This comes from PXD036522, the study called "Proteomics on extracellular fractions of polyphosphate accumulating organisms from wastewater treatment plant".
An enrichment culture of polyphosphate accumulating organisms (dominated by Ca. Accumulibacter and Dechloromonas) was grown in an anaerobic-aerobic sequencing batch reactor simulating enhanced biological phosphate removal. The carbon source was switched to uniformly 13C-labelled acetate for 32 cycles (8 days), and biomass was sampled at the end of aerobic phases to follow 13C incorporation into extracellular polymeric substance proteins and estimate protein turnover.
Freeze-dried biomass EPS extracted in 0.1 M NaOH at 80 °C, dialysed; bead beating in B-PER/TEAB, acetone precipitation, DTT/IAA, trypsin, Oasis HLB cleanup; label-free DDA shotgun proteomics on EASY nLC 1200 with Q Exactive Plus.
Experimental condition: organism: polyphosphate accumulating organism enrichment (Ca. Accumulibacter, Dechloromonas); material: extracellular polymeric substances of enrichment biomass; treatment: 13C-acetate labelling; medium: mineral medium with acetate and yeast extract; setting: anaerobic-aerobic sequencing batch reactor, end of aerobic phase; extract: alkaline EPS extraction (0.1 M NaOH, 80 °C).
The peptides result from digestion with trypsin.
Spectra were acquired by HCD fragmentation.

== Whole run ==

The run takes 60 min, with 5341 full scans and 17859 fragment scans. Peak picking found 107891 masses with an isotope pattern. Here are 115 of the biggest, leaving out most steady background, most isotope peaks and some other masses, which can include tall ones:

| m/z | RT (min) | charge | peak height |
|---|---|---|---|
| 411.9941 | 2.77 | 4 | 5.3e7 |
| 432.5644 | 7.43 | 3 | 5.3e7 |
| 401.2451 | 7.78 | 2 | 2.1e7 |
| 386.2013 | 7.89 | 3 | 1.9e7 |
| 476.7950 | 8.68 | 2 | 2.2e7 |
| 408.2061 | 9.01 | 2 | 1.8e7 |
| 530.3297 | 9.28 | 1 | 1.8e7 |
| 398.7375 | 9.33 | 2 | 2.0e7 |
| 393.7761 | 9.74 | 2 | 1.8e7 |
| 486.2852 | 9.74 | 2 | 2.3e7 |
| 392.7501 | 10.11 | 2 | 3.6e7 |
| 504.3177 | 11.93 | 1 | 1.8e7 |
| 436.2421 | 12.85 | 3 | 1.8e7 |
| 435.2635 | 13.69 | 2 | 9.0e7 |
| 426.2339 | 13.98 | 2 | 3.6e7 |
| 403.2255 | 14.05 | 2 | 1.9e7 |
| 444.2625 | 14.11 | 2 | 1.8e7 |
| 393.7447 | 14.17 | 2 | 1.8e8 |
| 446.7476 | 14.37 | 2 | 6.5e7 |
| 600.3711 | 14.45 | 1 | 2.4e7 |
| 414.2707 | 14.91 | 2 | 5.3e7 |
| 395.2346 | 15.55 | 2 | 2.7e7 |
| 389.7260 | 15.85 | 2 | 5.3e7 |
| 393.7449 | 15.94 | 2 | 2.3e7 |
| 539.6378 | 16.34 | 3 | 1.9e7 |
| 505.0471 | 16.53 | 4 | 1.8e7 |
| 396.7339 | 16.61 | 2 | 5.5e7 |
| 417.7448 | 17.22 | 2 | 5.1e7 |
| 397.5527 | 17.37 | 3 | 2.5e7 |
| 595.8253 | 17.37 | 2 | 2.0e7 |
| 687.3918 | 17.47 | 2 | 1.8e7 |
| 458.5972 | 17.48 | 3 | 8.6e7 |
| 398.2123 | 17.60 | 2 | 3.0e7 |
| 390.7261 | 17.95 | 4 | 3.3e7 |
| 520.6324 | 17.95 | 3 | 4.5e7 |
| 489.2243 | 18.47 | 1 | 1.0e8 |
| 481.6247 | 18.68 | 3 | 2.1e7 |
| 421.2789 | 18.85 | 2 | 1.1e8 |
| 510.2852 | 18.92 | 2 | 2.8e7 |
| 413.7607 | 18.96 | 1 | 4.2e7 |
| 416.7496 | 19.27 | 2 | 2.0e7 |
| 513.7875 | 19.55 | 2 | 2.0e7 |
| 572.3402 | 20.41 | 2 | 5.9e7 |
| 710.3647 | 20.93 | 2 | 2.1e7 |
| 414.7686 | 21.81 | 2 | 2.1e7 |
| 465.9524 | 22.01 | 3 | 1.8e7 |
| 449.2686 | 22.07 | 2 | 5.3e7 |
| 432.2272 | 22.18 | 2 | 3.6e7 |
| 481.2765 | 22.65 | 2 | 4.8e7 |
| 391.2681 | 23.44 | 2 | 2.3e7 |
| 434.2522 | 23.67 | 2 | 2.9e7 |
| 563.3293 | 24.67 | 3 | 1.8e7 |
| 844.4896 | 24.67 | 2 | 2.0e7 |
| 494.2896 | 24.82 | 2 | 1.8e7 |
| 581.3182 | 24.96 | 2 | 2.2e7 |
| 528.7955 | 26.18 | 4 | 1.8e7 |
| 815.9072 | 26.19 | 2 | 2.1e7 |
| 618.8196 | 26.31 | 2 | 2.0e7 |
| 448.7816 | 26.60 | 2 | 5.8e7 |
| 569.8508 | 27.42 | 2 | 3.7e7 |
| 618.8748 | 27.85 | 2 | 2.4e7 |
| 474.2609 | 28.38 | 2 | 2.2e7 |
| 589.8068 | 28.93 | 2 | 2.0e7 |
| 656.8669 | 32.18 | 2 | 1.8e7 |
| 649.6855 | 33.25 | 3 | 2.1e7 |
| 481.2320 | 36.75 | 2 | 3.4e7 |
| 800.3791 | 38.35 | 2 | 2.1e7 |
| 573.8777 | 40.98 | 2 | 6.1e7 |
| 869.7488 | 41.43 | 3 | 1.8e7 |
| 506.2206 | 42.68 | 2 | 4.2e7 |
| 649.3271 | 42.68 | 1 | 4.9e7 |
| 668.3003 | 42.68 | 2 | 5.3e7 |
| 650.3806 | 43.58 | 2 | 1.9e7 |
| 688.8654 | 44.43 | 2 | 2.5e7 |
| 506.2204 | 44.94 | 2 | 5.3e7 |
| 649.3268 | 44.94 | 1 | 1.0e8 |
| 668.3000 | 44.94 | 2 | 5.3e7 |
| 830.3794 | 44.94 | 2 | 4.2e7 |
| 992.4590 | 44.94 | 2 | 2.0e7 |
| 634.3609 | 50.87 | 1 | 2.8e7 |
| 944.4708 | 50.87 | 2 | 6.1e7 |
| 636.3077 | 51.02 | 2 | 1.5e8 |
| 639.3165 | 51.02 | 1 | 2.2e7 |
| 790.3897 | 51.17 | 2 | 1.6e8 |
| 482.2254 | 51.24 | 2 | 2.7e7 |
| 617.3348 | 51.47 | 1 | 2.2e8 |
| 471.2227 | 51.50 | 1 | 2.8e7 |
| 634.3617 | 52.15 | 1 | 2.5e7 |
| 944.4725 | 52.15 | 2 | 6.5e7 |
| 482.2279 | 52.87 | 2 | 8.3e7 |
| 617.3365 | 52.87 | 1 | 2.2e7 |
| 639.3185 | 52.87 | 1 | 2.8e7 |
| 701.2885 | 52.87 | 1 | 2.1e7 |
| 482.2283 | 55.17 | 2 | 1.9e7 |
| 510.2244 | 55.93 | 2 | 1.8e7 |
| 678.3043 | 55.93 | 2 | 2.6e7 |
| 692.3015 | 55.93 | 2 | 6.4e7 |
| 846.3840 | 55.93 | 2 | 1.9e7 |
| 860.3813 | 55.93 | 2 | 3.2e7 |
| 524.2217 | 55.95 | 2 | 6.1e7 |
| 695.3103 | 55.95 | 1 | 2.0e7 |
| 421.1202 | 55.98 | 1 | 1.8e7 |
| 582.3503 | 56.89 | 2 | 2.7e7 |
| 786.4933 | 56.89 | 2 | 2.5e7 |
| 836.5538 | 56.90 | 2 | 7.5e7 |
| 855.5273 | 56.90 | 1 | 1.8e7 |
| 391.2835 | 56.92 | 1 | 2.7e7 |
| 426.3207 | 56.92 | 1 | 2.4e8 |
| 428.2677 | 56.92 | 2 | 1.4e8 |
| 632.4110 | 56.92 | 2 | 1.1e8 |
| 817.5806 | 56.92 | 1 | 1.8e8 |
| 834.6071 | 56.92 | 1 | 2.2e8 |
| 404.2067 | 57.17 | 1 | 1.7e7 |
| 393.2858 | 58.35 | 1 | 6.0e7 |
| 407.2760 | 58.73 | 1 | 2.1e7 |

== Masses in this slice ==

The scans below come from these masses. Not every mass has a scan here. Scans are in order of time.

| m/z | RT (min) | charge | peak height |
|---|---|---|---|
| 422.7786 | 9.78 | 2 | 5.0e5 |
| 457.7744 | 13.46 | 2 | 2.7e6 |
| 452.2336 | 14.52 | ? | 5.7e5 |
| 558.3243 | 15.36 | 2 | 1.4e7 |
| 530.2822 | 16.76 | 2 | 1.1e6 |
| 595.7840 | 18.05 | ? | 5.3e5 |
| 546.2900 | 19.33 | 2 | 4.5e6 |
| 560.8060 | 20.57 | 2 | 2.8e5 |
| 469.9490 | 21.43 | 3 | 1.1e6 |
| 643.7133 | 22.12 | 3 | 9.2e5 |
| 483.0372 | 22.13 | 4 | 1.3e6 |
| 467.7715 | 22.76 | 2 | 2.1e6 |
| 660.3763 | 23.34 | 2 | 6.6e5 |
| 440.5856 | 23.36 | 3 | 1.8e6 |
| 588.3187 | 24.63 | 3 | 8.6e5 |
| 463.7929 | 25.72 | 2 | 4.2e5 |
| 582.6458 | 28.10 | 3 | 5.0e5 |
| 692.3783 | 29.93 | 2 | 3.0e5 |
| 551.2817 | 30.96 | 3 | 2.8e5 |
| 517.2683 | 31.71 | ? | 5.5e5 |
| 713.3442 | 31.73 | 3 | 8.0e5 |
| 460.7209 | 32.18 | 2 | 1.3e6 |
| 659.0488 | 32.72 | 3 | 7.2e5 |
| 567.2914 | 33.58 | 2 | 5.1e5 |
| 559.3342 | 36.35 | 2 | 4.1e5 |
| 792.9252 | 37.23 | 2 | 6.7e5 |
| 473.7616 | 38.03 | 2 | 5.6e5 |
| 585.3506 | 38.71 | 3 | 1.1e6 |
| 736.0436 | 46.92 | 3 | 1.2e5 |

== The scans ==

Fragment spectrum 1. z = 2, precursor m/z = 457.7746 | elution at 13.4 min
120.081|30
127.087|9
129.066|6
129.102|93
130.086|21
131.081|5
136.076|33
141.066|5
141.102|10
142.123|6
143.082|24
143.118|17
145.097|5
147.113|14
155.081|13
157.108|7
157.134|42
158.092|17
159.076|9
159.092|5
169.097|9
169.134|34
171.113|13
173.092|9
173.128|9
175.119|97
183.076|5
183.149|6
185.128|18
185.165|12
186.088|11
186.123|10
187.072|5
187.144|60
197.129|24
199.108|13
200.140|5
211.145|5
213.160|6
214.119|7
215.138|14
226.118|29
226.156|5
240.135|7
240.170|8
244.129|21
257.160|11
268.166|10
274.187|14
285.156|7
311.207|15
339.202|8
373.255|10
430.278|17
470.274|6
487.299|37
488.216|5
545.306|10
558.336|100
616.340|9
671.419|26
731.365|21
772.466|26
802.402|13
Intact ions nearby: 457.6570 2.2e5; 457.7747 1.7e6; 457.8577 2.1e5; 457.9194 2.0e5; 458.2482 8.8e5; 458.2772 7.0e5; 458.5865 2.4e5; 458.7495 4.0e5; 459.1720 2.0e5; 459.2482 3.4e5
What each peak is: 175.119 y1+; 274.187 y2+; 373.255 y3+; 487.299 y4+; 558.336 y5+; 671.419 y6+; 772.466 y7+; 143.082 b2+; 244.129 b3+; 157.108 y1-H2O+; 158.092 y1-NH3+; 257.160 y2-NH3+; 470.274 y4-NH3+; 226.118 b3-H2O+; 339.202 b4-H2O+; 285.156 ANV internal
ID: AATIANVVR [confident, 99%]

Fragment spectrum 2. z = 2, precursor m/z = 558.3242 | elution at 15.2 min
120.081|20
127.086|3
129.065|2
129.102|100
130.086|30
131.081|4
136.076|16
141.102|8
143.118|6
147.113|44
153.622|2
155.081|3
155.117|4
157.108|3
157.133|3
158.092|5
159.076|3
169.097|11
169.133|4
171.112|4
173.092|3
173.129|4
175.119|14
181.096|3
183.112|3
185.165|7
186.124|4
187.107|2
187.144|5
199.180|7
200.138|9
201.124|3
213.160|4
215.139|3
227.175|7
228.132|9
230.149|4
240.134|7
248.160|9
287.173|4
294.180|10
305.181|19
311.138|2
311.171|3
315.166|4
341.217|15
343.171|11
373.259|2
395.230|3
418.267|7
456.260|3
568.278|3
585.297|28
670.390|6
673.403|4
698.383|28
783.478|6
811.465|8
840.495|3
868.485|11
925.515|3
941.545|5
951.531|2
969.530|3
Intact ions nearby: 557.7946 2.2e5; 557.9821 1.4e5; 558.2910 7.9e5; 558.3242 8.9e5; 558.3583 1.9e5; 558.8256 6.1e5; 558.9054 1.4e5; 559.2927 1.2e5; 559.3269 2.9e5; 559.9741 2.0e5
What each peak is: 147.113 y1+; 248.160 y2+; 305.181 y3+; 418.267 y4+; 343.171 b3+; 456.260 b4+; 585.297 b5+; 698.383 b6+; 811.465 b7+; 868.485 b8+; 969.530 b9+; 129.102 y1-H2O+; 130.086 y1-NH3+; 230.149 y2-H2O+; 287.173 y3-H2O+; 951.531 b9-H2O+; 670.390 a6+; 840.495 a8+; 941.545 a9+
ID: RADIEIIGTK [confident, 99%]

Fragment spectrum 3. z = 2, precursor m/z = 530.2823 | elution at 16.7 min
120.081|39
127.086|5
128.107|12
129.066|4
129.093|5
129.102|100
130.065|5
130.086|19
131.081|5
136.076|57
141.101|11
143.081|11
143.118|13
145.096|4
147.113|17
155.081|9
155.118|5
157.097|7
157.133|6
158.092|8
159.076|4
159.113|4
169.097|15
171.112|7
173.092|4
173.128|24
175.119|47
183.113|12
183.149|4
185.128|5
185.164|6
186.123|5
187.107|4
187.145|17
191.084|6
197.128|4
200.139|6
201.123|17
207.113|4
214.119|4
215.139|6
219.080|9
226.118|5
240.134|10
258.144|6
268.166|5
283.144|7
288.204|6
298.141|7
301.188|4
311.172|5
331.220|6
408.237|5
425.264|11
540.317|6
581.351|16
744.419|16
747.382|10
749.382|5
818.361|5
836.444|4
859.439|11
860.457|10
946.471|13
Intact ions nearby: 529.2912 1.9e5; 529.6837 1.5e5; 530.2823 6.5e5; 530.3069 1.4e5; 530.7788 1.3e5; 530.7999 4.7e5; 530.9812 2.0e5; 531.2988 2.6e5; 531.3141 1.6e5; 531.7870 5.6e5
What each peak is: 175.119 y1+; 288.204 y2+; 425.264 y3+; 581.351 y5+; 744.419 y6+; 859.439 y7+; 946.471 y8+; 201.123 b2+; 158.092 y1-NH3+; 408.237 y3-NH3+; 183.113 b2-H2O+; 298.141 b3-H2O+; 173.128 a2+; 136.076 imm. Y
ID: LSDYGVHLR [confident, 99%]

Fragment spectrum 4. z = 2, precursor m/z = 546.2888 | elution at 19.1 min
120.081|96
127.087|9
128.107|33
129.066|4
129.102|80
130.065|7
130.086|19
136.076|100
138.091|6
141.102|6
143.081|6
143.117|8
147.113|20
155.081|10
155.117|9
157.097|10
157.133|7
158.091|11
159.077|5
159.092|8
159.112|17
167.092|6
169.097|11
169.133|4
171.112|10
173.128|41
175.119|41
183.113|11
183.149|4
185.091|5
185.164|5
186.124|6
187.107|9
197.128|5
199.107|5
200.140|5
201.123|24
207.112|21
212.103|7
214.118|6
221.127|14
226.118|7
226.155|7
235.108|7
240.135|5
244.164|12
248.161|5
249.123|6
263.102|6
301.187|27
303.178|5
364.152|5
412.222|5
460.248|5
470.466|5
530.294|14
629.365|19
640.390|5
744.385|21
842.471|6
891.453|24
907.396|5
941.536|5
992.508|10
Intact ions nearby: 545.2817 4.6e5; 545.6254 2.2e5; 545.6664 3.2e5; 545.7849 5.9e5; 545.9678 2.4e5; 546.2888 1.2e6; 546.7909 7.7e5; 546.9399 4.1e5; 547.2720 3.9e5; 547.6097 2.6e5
What each peak is: 147.113 y1+; 244.164 y2+; 301.187 y3+; 530.294 y5+; 629.365 y6+; 744.385 y7+; 891.453 y8+; 992.508 y9+; 201.123 b2+; 129.102 y1-H2O+; 130.086 y1-NH3+; 226.155 y2-H2O+; 412.222 y4-NH3+; 183.113 b2-H2O+; 173.128 a2+; 364.152 TFD internal; 120.081 imm. F
ID: VTFDVTQGPK [confident, 99%]

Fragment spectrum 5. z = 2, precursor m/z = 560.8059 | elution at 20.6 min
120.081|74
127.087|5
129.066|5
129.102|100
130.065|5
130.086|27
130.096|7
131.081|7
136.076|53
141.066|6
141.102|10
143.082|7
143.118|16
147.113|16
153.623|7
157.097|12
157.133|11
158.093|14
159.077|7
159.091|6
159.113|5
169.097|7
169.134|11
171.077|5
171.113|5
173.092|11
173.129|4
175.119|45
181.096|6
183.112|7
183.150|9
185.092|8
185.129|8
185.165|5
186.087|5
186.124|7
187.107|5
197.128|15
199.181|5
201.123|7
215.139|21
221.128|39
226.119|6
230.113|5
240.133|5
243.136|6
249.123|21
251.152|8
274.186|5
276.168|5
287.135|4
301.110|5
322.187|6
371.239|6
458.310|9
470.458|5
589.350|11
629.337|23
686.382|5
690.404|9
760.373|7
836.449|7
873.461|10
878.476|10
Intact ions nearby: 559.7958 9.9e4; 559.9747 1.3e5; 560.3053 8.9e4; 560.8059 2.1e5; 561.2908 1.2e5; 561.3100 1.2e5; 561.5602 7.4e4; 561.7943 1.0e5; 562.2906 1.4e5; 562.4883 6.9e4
What each peak is: 175.119 y1+; 274.186 y2+; 458.310 y4+; 589.350 y5+; 690.404 y6+; 878.476 y8+; 243.136 b2+; 158.093 y1-NH3+; 215.139 a2+
ID: ELSTTMAIVR [confident, 99%]

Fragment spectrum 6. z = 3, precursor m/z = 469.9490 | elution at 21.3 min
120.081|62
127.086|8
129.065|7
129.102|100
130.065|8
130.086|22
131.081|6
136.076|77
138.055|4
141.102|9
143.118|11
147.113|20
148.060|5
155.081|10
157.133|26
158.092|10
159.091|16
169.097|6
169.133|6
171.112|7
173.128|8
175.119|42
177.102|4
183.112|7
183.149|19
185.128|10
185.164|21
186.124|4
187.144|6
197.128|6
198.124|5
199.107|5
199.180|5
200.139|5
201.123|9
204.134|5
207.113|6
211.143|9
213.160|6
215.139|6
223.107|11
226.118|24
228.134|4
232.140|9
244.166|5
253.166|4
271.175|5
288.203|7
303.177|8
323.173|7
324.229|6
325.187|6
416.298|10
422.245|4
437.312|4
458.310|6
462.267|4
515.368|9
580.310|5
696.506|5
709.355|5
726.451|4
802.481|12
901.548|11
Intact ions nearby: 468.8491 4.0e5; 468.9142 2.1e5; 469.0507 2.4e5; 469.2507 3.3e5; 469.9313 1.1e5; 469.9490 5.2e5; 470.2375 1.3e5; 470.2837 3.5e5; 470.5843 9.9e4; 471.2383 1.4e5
What each peak is: 147.113 y1+; 416.298 y3+; 515.368 y4+; 802.481 y7+; 901.548 y8+; 185.128 b2+; 129.102 y1-H2O+; 130.086 y1-NH3+; 200.139 y3-NH3++; 157.133 a2+
ID: IAPPQVSAEVLRK [confident, 99%]

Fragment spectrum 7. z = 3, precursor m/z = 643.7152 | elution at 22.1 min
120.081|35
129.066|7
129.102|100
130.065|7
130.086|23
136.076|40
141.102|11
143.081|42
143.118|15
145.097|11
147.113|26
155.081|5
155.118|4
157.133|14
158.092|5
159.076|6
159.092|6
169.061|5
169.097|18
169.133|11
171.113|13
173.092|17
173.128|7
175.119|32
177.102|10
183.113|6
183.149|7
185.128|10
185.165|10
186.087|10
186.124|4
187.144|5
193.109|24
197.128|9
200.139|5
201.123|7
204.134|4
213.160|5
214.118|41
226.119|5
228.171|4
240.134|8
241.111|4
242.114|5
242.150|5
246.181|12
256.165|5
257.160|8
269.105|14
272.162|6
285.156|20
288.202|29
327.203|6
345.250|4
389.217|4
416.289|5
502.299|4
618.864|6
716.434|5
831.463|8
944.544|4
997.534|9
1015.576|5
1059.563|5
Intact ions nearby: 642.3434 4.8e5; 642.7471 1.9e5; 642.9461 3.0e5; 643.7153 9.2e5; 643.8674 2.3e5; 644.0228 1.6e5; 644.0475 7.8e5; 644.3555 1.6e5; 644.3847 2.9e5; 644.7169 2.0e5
What each peak is: 147.113 y1+; 246.181 y2+; 345.250 y3+; 173.128 y3++; 416.289 y4+; 143.081 b2+; 214.118 b3+; 285.156 b4+; 129.102 y1-H2O+; 130.086 y1-NH3+; 228.171 y2-H2O+; 186.124 a3+; 257.160 a4+; 256.165 AAI internal; 327.203 AAAI internal; 120.081 imm. F
ID: AAAAIAEGRFKSQIVAVVK [fairly confident, 90%]

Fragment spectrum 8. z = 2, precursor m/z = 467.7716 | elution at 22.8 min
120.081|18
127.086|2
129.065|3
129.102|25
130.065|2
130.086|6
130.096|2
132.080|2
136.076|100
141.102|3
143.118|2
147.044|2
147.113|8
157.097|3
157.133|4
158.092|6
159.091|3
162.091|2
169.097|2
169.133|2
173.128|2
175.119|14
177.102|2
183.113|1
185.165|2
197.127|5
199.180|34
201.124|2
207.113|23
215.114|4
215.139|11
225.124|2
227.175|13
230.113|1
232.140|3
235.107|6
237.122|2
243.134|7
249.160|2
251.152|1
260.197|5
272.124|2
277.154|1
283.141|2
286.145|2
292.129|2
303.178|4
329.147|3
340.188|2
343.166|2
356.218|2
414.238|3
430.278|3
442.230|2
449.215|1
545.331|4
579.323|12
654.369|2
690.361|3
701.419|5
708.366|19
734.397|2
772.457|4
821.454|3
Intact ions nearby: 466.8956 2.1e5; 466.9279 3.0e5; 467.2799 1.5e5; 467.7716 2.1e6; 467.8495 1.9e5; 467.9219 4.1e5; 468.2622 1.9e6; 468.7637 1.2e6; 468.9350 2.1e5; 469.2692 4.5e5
What each peak is: 175.119 y1+; 232.140 y2+; 303.178 y3+; 579.323 y5+; 708.366 y6+; 821.454 y7+; 227.175 b2+; 356.218 b3+; 158.092 y1-NH3+; 215.114 y2-NH3+; 449.215 y4-NH3+; 690.361 y6-H2O+; 199.180 a2+; 129.065 AG internal; 207.113 YA-CO internal; 215.139 LE-CO internal; 225.124 LE-H2O internal; 235.107 YA internal; 243.134 LE internal; 249.160 IY-CO internal; 277.154 IY internal; 292.129 YAG internal; 136.076 imm. Y
ID: LLEIYAGR [confident, 99%]

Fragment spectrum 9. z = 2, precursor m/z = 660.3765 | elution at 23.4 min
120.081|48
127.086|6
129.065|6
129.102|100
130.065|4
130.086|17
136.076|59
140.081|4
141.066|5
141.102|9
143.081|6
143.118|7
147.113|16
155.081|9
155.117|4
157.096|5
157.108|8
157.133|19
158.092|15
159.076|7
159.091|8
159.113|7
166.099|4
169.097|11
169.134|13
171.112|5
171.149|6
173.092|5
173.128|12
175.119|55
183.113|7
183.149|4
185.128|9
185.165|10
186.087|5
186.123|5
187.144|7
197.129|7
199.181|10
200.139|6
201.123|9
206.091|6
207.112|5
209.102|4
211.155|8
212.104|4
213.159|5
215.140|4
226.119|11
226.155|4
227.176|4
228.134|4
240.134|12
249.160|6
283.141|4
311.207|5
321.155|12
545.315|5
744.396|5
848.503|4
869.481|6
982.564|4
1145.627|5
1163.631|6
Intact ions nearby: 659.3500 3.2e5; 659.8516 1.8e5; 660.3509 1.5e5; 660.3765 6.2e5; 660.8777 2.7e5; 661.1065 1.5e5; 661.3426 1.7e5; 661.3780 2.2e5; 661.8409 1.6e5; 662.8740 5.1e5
What each peak is: 175.119 y1+; 848.503 y7+; 1163.631 y10+; 869.481 b8+; 982.564 b9+; 1145.627 b10+; 157.108 y1-H2O+; 158.092 y1-NH3+; 321.155 y2-NH3+; 136.076 imm. Y
ID: RVSEINLGLYR [confident, 99%]

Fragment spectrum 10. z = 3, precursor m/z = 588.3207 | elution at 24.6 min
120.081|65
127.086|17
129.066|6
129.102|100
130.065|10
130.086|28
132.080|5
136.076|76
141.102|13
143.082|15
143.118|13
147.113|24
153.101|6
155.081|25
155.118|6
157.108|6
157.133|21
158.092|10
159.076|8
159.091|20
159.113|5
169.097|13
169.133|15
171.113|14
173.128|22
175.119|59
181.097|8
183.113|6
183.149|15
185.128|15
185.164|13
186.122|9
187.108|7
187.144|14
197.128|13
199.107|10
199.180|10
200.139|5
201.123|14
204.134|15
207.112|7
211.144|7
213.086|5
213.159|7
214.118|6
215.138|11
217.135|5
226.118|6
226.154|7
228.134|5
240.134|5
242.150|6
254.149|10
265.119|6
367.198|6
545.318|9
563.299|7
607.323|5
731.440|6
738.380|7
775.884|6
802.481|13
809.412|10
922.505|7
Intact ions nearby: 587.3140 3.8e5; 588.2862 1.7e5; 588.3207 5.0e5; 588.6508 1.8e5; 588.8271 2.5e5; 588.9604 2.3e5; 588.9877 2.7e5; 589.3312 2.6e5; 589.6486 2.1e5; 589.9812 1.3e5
What each peak is: -
ID: no peptide assigned

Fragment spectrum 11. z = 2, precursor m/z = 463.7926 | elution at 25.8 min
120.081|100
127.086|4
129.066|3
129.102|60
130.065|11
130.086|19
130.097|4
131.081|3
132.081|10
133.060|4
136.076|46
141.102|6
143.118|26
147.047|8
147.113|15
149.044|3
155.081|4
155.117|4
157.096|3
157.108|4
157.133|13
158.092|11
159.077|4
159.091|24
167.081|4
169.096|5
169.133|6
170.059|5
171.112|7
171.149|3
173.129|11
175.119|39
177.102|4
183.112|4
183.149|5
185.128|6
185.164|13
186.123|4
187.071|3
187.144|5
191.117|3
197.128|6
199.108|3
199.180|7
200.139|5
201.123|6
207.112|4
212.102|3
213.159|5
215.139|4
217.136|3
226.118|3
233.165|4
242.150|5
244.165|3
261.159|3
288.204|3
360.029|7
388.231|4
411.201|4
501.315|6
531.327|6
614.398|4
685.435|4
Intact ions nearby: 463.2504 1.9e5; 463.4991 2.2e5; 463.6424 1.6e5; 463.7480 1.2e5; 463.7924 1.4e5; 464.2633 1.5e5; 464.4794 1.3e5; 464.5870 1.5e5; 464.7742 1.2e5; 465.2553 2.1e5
What each peak is: 175.119 y1+; 388.231 y4+; 501.315 y5+; 614.398 y6+; 685.435 y7+; 129.066 b2+; 242.150 b3+; 157.108 y1-H2O+; 158.092 y1-NH3+
ID: AGLALLAAAR [fairly confident, 90%]

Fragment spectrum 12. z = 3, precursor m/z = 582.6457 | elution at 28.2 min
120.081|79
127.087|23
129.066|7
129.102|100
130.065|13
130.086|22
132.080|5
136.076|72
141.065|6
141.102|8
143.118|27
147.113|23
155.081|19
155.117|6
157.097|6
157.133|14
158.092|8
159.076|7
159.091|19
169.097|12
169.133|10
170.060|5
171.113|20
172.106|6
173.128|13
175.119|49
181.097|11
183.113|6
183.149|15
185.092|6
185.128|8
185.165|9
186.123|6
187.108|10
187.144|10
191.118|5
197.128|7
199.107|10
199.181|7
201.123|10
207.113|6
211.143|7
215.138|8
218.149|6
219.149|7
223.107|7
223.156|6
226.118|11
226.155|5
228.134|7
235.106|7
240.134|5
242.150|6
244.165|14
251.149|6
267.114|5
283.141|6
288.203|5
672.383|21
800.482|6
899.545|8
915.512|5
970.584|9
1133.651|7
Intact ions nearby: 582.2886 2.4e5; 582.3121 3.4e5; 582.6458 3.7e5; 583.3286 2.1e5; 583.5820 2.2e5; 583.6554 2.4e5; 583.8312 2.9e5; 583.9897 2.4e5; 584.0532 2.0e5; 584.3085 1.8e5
What each peak is: 175.119 y1+; 288.203 y2+; 672.383 y5+; 800.482 y6+; 899.545 y7+; 970.584 y8+; 1133.651 y9+; 155.081 b2+; 283.141 b3+; 158.092 y1-NH3+; 186.123 y3-H2O++; 127.087 a2+; 136.076 imm. Y; 159.091 imm. W
ID: GPQPTMYAVKPWTIR as its M+1 isotope [confident, 99%]

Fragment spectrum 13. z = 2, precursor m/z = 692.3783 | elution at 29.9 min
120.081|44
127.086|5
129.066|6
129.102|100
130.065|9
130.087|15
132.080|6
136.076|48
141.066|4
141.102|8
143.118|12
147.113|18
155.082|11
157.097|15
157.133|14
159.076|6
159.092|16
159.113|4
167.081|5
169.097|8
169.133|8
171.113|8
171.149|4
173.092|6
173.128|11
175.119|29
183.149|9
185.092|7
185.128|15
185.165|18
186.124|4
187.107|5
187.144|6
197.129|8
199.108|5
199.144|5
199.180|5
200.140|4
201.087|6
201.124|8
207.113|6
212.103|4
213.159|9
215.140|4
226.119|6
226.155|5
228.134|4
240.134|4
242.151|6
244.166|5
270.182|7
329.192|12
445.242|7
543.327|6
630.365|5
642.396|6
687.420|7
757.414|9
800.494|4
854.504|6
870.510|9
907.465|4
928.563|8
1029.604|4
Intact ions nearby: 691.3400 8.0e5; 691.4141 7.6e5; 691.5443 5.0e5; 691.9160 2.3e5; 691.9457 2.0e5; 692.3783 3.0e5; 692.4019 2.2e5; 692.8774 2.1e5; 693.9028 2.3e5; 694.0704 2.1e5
What each peak is: 175.119 y1+; 329.192 y3+; 543.327 y5+; 642.396 y6+; 757.414 y7+; 870.510 y8+; 185.128 b2+; 157.133 a2+
ID: LAEEALDVTLPGR [fairly confident, 90%]

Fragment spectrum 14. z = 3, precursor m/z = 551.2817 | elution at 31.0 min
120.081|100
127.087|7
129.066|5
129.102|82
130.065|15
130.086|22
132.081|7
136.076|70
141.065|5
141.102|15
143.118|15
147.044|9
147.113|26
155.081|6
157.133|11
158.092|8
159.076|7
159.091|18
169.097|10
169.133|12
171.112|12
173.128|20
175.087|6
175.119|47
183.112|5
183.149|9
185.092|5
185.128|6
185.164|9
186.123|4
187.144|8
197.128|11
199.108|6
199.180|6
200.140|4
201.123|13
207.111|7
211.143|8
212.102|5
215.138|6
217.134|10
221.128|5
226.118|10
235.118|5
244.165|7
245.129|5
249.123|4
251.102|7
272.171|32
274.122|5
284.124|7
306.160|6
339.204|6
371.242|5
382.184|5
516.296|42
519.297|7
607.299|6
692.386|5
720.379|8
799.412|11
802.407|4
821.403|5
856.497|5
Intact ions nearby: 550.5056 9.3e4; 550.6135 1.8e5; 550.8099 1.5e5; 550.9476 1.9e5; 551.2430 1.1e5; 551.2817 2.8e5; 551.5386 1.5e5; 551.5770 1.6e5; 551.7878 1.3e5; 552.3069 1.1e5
What each peak is: 175.119 y1+; 306.160 y2+; 516.296 y4+; 799.412 y7+; 245.129 b2+; 382.184 b3+; 607.299 b5+; 720.379 b6+; 158.092 y1-NH3+; 217.134 a2+; 692.386 a6+; 284.124 PAD internal; 339.204 PQL internal; 120.081 imm. F
ID: FPHPQLMPADPIMR as its M+2 isotope [confident, 99%]

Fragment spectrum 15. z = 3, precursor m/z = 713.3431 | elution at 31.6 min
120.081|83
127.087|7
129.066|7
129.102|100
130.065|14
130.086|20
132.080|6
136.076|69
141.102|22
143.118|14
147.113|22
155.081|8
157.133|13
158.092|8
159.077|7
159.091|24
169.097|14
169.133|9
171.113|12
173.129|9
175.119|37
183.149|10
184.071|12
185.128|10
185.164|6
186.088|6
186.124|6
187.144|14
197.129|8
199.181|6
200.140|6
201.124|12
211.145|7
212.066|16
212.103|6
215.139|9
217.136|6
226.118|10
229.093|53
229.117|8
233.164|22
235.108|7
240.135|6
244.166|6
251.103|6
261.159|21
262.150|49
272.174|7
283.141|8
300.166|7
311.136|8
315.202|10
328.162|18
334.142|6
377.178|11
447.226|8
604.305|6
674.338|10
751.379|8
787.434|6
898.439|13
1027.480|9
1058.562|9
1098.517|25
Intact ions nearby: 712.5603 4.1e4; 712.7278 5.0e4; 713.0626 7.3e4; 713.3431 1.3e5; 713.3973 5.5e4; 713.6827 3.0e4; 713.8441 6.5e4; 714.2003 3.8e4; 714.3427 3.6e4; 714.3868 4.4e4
What each peak is: -
ID: none found

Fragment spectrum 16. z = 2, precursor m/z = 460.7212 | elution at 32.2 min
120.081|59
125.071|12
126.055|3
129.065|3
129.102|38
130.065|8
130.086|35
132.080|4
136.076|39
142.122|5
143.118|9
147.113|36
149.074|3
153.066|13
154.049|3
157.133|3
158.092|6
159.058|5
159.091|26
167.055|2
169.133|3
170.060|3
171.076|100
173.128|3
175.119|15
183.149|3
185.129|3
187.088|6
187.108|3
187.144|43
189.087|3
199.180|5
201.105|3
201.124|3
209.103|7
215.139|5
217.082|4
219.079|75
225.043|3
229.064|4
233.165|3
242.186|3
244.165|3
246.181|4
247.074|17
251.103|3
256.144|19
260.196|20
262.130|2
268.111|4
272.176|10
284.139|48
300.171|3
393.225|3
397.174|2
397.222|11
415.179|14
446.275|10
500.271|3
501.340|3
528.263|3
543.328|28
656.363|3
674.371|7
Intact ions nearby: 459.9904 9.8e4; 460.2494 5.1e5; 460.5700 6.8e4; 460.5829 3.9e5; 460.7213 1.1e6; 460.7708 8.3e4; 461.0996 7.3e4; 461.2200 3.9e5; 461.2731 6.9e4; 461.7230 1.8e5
What each peak is: 147.113 y1+; 260.196 y2+; 446.275 y3+; 543.328 y4+; 674.371 y5+; 247.074 b2+; 129.102 y1-H2O+; 130.086 y1-NH3+; 242.186 y2-H2O+; 229.064 b2-H2O+; 219.079 a2+; 397.222 PWI internal; 415.179 MPW internal; 528.263 MPWI internal; 159.091 imm. W
ID: DMMPWIK [confident, 99%]

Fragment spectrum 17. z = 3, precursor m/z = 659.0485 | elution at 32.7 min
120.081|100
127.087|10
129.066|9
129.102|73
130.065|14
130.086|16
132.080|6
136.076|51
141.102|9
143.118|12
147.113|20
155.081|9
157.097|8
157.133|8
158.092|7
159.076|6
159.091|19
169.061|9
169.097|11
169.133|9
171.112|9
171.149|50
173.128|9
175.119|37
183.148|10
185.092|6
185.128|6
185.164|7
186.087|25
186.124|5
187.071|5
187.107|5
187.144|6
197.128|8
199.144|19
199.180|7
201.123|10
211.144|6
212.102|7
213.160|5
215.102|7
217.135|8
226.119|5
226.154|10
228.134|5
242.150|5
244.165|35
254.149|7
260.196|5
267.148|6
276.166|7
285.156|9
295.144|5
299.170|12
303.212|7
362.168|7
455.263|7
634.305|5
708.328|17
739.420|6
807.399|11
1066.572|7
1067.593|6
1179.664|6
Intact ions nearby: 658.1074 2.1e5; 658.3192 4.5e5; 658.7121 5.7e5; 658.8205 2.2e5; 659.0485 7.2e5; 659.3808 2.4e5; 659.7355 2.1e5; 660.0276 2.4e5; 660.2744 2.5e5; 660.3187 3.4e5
What each peak is: 147.113 y1+; 244.165 y2+; 455.263 y4+; 228.134 y4++; 1066.572 y10+; 1179.664 y11+; 739.420 y14++; 199.144 b2+; 129.102 y1-H2O+; 130.086 y1-NH3+; 226.154 y2-H2O+; 171.149 a2+; 285.156 VGQ internal; 299.170 GQL internal
ID: VVGQLGQILGPRGLMPNPK as its M+1 isotope [fairly confident, 90%]

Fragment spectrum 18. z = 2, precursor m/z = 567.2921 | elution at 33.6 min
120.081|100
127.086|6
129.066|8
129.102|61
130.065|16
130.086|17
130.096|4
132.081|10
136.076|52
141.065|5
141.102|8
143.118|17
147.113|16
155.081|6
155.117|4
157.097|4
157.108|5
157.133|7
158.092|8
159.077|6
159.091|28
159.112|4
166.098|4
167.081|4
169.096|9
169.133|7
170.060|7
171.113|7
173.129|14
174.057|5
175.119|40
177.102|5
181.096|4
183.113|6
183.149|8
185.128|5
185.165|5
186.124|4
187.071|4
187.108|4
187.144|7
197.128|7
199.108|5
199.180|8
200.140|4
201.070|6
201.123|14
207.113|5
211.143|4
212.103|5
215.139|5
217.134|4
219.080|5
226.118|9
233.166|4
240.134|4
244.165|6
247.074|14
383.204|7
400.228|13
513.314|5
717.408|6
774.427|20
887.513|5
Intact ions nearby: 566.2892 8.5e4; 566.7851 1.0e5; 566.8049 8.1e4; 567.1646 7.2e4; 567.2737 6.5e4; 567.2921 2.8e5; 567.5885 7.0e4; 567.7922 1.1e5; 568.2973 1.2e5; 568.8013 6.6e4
What each peak is: 175.119 y1+; 400.228 y3+; 513.314 y4+; 717.408 y6+; 774.427 y7+; 887.513 y8+; 247.074 b2+; 157.108 y1-H2O+; 158.092 y1-NH3+; 383.204 y3-NH3+; 219.080 a2+; 120.081 imm. F
ID: MDLGGFLPQR [confident, 99%]

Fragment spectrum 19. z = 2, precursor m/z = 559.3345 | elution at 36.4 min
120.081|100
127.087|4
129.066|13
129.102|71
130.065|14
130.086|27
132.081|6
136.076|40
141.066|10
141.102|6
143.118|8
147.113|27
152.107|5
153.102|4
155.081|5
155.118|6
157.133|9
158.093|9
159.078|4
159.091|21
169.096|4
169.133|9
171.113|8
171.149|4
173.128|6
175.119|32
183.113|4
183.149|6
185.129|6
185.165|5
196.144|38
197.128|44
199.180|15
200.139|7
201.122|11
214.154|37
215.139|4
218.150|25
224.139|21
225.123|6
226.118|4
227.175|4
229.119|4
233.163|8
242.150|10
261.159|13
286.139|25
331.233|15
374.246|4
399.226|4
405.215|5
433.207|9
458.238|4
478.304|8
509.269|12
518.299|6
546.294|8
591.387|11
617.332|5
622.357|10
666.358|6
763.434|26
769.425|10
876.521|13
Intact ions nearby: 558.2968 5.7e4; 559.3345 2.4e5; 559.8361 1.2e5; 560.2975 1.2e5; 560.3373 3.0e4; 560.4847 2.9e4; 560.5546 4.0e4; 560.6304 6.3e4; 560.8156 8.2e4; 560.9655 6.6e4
What each peak is: 147.113 y1+; 218.150 y2+; 331.233 y3+; 478.304 y4+; 591.387 y5+; 763.434 y7+; 876.521 y8+; 242.150 b2+; 129.102 y1-H2O+; 130.086 y1-NH3+; 200.139 y2-H2O+; 201.122 y2-NH3+; 224.139 b2-H2O+; 225.123 b2-NH3+; 509.269 b5-H2O+; 622.357 b6-H2O+; 769.425 b7-H2O+; 214.154 a2+; 143.118 IG-CO internal; 157.133 LA-CO internal; 171.113 IG internal; 185.129 LA internal; 199.180 LI-CO internal; 227.175 LI internal; 229.119 DL internal; 233.163 LF-CO internal; 261.159 LF internal; 286.139 IGD internal; 374.246 LFL internal; 399.226 LIGD internal; 433.207 GDLF internal; 120.081 imm. F
ID: QLIGDLFLAK [confident, 99%]

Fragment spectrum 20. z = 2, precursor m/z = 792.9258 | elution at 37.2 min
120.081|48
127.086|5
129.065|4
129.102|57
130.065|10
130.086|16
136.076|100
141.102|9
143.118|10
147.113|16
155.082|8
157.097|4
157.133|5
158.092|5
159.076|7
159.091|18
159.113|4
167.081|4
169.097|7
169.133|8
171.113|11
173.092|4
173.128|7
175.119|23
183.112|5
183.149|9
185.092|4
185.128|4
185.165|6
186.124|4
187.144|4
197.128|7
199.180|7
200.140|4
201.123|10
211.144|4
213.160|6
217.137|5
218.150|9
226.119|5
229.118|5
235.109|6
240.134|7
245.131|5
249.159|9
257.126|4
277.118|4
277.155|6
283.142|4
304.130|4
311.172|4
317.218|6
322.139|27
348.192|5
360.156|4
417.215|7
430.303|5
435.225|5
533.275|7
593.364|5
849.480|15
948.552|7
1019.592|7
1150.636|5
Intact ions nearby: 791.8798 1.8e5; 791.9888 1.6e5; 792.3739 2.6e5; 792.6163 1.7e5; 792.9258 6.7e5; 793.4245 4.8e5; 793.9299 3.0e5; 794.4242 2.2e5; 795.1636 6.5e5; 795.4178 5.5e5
What each peak is: 147.113 y1+; 218.150 y2+; 317.218 y3+; 430.303 y4+; 593.364 y5+; 849.480 y9+; 948.552 y10+; 1019.592 y11+; 1150.636 y12+; 159.076 b2+; 322.139 b3+; 435.225 b4+; 129.102 y1-H2O+; 130.086 y1-NH3+; 200.140 y2-H2O+; 201.123 y2-NH3+; 304.130 b3-H2O+; 417.215 b4-H2O+; 257.126 GGAA internal; 348.192 AYL internal; 136.076 imm. Y
ID: SAYLMAVGGAAYLVAK [confident, 99%]

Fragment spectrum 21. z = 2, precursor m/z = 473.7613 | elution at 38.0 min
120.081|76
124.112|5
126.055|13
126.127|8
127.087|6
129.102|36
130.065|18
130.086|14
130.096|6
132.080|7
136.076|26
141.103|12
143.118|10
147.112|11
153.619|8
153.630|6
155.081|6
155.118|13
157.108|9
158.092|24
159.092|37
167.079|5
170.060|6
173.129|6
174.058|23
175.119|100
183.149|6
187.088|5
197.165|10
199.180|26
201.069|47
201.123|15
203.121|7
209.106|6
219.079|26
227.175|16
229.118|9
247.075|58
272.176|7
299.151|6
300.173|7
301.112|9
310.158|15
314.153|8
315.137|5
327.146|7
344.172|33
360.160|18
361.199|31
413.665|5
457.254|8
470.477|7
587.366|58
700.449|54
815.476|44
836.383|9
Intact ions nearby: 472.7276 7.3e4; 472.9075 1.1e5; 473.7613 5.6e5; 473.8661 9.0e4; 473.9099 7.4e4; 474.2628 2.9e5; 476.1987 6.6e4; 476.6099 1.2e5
What each peak is: 175.119 y1+; 361.199 y2+; 587.366 y4+; 700.449 y5+; 815.476 y6+; 247.075 b2+; 360.160 b3+; 157.108 y1-H2O+; 158.092 y1-NH3+; 344.172 y2-NH3+; 457.254 y3-NH3+; 219.079 a2+; 199.180 LL-CO internal; 201.123 DL-CO internal; 227.175 LL internal; 229.118 DL internal; 272.176 LW-CO internal; 300.173 LW internal; 159.092 imm. W
ID: MDLLLWR [confident, 98%]

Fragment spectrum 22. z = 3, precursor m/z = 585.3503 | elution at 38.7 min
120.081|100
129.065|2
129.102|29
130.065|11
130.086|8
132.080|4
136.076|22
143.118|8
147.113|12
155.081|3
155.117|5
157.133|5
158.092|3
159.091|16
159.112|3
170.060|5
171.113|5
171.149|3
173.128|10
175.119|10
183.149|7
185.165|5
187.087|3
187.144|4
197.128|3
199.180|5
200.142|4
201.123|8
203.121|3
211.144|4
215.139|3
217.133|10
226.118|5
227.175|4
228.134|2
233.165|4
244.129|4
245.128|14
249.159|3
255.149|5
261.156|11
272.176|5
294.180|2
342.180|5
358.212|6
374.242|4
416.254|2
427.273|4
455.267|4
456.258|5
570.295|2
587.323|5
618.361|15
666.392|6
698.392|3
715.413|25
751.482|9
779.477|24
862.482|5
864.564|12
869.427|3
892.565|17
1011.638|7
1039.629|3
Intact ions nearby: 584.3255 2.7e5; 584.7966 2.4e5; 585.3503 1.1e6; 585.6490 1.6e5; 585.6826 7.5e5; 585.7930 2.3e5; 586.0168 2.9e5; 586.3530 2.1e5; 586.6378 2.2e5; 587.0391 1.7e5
What each peak is: 147.113 y1+; 261.156 y2+; 374.242 y3+; 618.361 y5+; 715.413 y6+; 358.212 y6++; 862.482 y7+; 171.113 b2+; 456.258 b4+; 666.392 b6+; 779.477 b7+; 892.565 b8+; 1039.629 b9+; 129.102 y1-H2O+; 130.086 y1-NH3+; 244.129 y2-NH3+; 698.392 y6-NH3+; 143.118 a2+; 751.482 a7+; 864.564 a8+; 1011.638 a9+; 183.149 PL-CO internal; 199.180 LL-CO internal; 211.144 PL internal; 217.133 FP-CO internal; 227.175 LL internal; 228.134 IN internal; 245.128 FP internal; 342.180 FPP internal; 455.267 IFPP internal; 120.081 imm. F
ID: VAERPLLIFPPFINK [confident, 99%]

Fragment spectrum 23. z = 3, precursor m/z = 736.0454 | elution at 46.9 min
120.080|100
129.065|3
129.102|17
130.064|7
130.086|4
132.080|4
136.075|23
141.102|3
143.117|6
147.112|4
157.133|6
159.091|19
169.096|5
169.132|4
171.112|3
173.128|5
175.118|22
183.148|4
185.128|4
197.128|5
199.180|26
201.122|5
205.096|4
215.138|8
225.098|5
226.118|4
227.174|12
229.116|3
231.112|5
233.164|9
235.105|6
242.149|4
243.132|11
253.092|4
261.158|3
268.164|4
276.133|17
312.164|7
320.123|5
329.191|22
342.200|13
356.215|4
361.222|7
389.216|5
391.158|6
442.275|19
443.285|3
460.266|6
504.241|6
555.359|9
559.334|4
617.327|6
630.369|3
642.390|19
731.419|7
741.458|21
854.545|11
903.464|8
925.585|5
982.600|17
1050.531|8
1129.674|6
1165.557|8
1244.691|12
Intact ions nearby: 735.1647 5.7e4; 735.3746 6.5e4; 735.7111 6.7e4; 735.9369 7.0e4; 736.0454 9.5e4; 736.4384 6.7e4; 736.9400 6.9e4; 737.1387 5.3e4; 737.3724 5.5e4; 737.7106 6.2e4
What each peak is: 175.118 y1+; 460.266 y3+; 559.334 y4+; 630.369 y5+; 731.419 y6+; 903.464 y8+; 1050.531 y9+; 1165.557 y10+; 129.065 b2+; 276.133 b3+; 389.216 b4+; 361.222 a4+; 320.123 DFG internal; 356.215 IEL internal; 120.080 imm. F; 159.091 imm. W
ID: AGFIELLASHDFGDTAVWVR as its M+2 isotope [confident, 99%]

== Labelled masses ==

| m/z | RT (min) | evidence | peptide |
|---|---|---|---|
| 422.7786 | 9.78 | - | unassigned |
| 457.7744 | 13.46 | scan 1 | AATIANVVR |
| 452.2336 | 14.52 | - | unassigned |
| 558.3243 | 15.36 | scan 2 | RADIEIIGTK |
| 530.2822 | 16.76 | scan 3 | LSDYGVHLR |
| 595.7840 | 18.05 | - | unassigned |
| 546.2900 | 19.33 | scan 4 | VTFDVTQGPK |
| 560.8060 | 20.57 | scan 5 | ELSTTMAIVR |
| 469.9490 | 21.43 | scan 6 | IAPPQVSAEVLRK |
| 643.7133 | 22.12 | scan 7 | AAAAIAEGRFKSQIVAVVK |
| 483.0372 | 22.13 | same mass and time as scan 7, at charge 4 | AAAAIAEGRFKSQIVAVVK |
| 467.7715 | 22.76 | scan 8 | LLEIYAGR |
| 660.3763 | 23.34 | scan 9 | RVSEINLGLYR |
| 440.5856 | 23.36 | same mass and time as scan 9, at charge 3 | RVSEINLGLYR |
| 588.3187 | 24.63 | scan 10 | unassigned |
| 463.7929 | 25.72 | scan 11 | AGLALLAAAR |
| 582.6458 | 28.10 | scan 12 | GPQPTMYAVKPWTIR as its M+1 isotope |
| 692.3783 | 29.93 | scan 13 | LAEEALDVTLPGR |
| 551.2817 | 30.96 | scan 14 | FPHPQLMPADPIMR as its M+2 isotope |
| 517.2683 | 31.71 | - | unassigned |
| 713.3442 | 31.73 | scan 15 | unassigned |
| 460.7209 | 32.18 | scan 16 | DMMPWIK |
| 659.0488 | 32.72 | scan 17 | VVGQLGQILGPRGLMPNPK as its M+1 isotope |
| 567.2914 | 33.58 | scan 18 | MDLGGFLPQR |
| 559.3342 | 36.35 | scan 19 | QLIGDLFLAK |
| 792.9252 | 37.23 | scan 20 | SAYLMAVGGAAYLVAK |
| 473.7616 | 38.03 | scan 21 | MDLLLWR |
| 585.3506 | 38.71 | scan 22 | VAERPLLIFPPFINK |
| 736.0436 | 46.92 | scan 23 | AGFIELLASHDFGDTAVWVR as its M+2 isotope |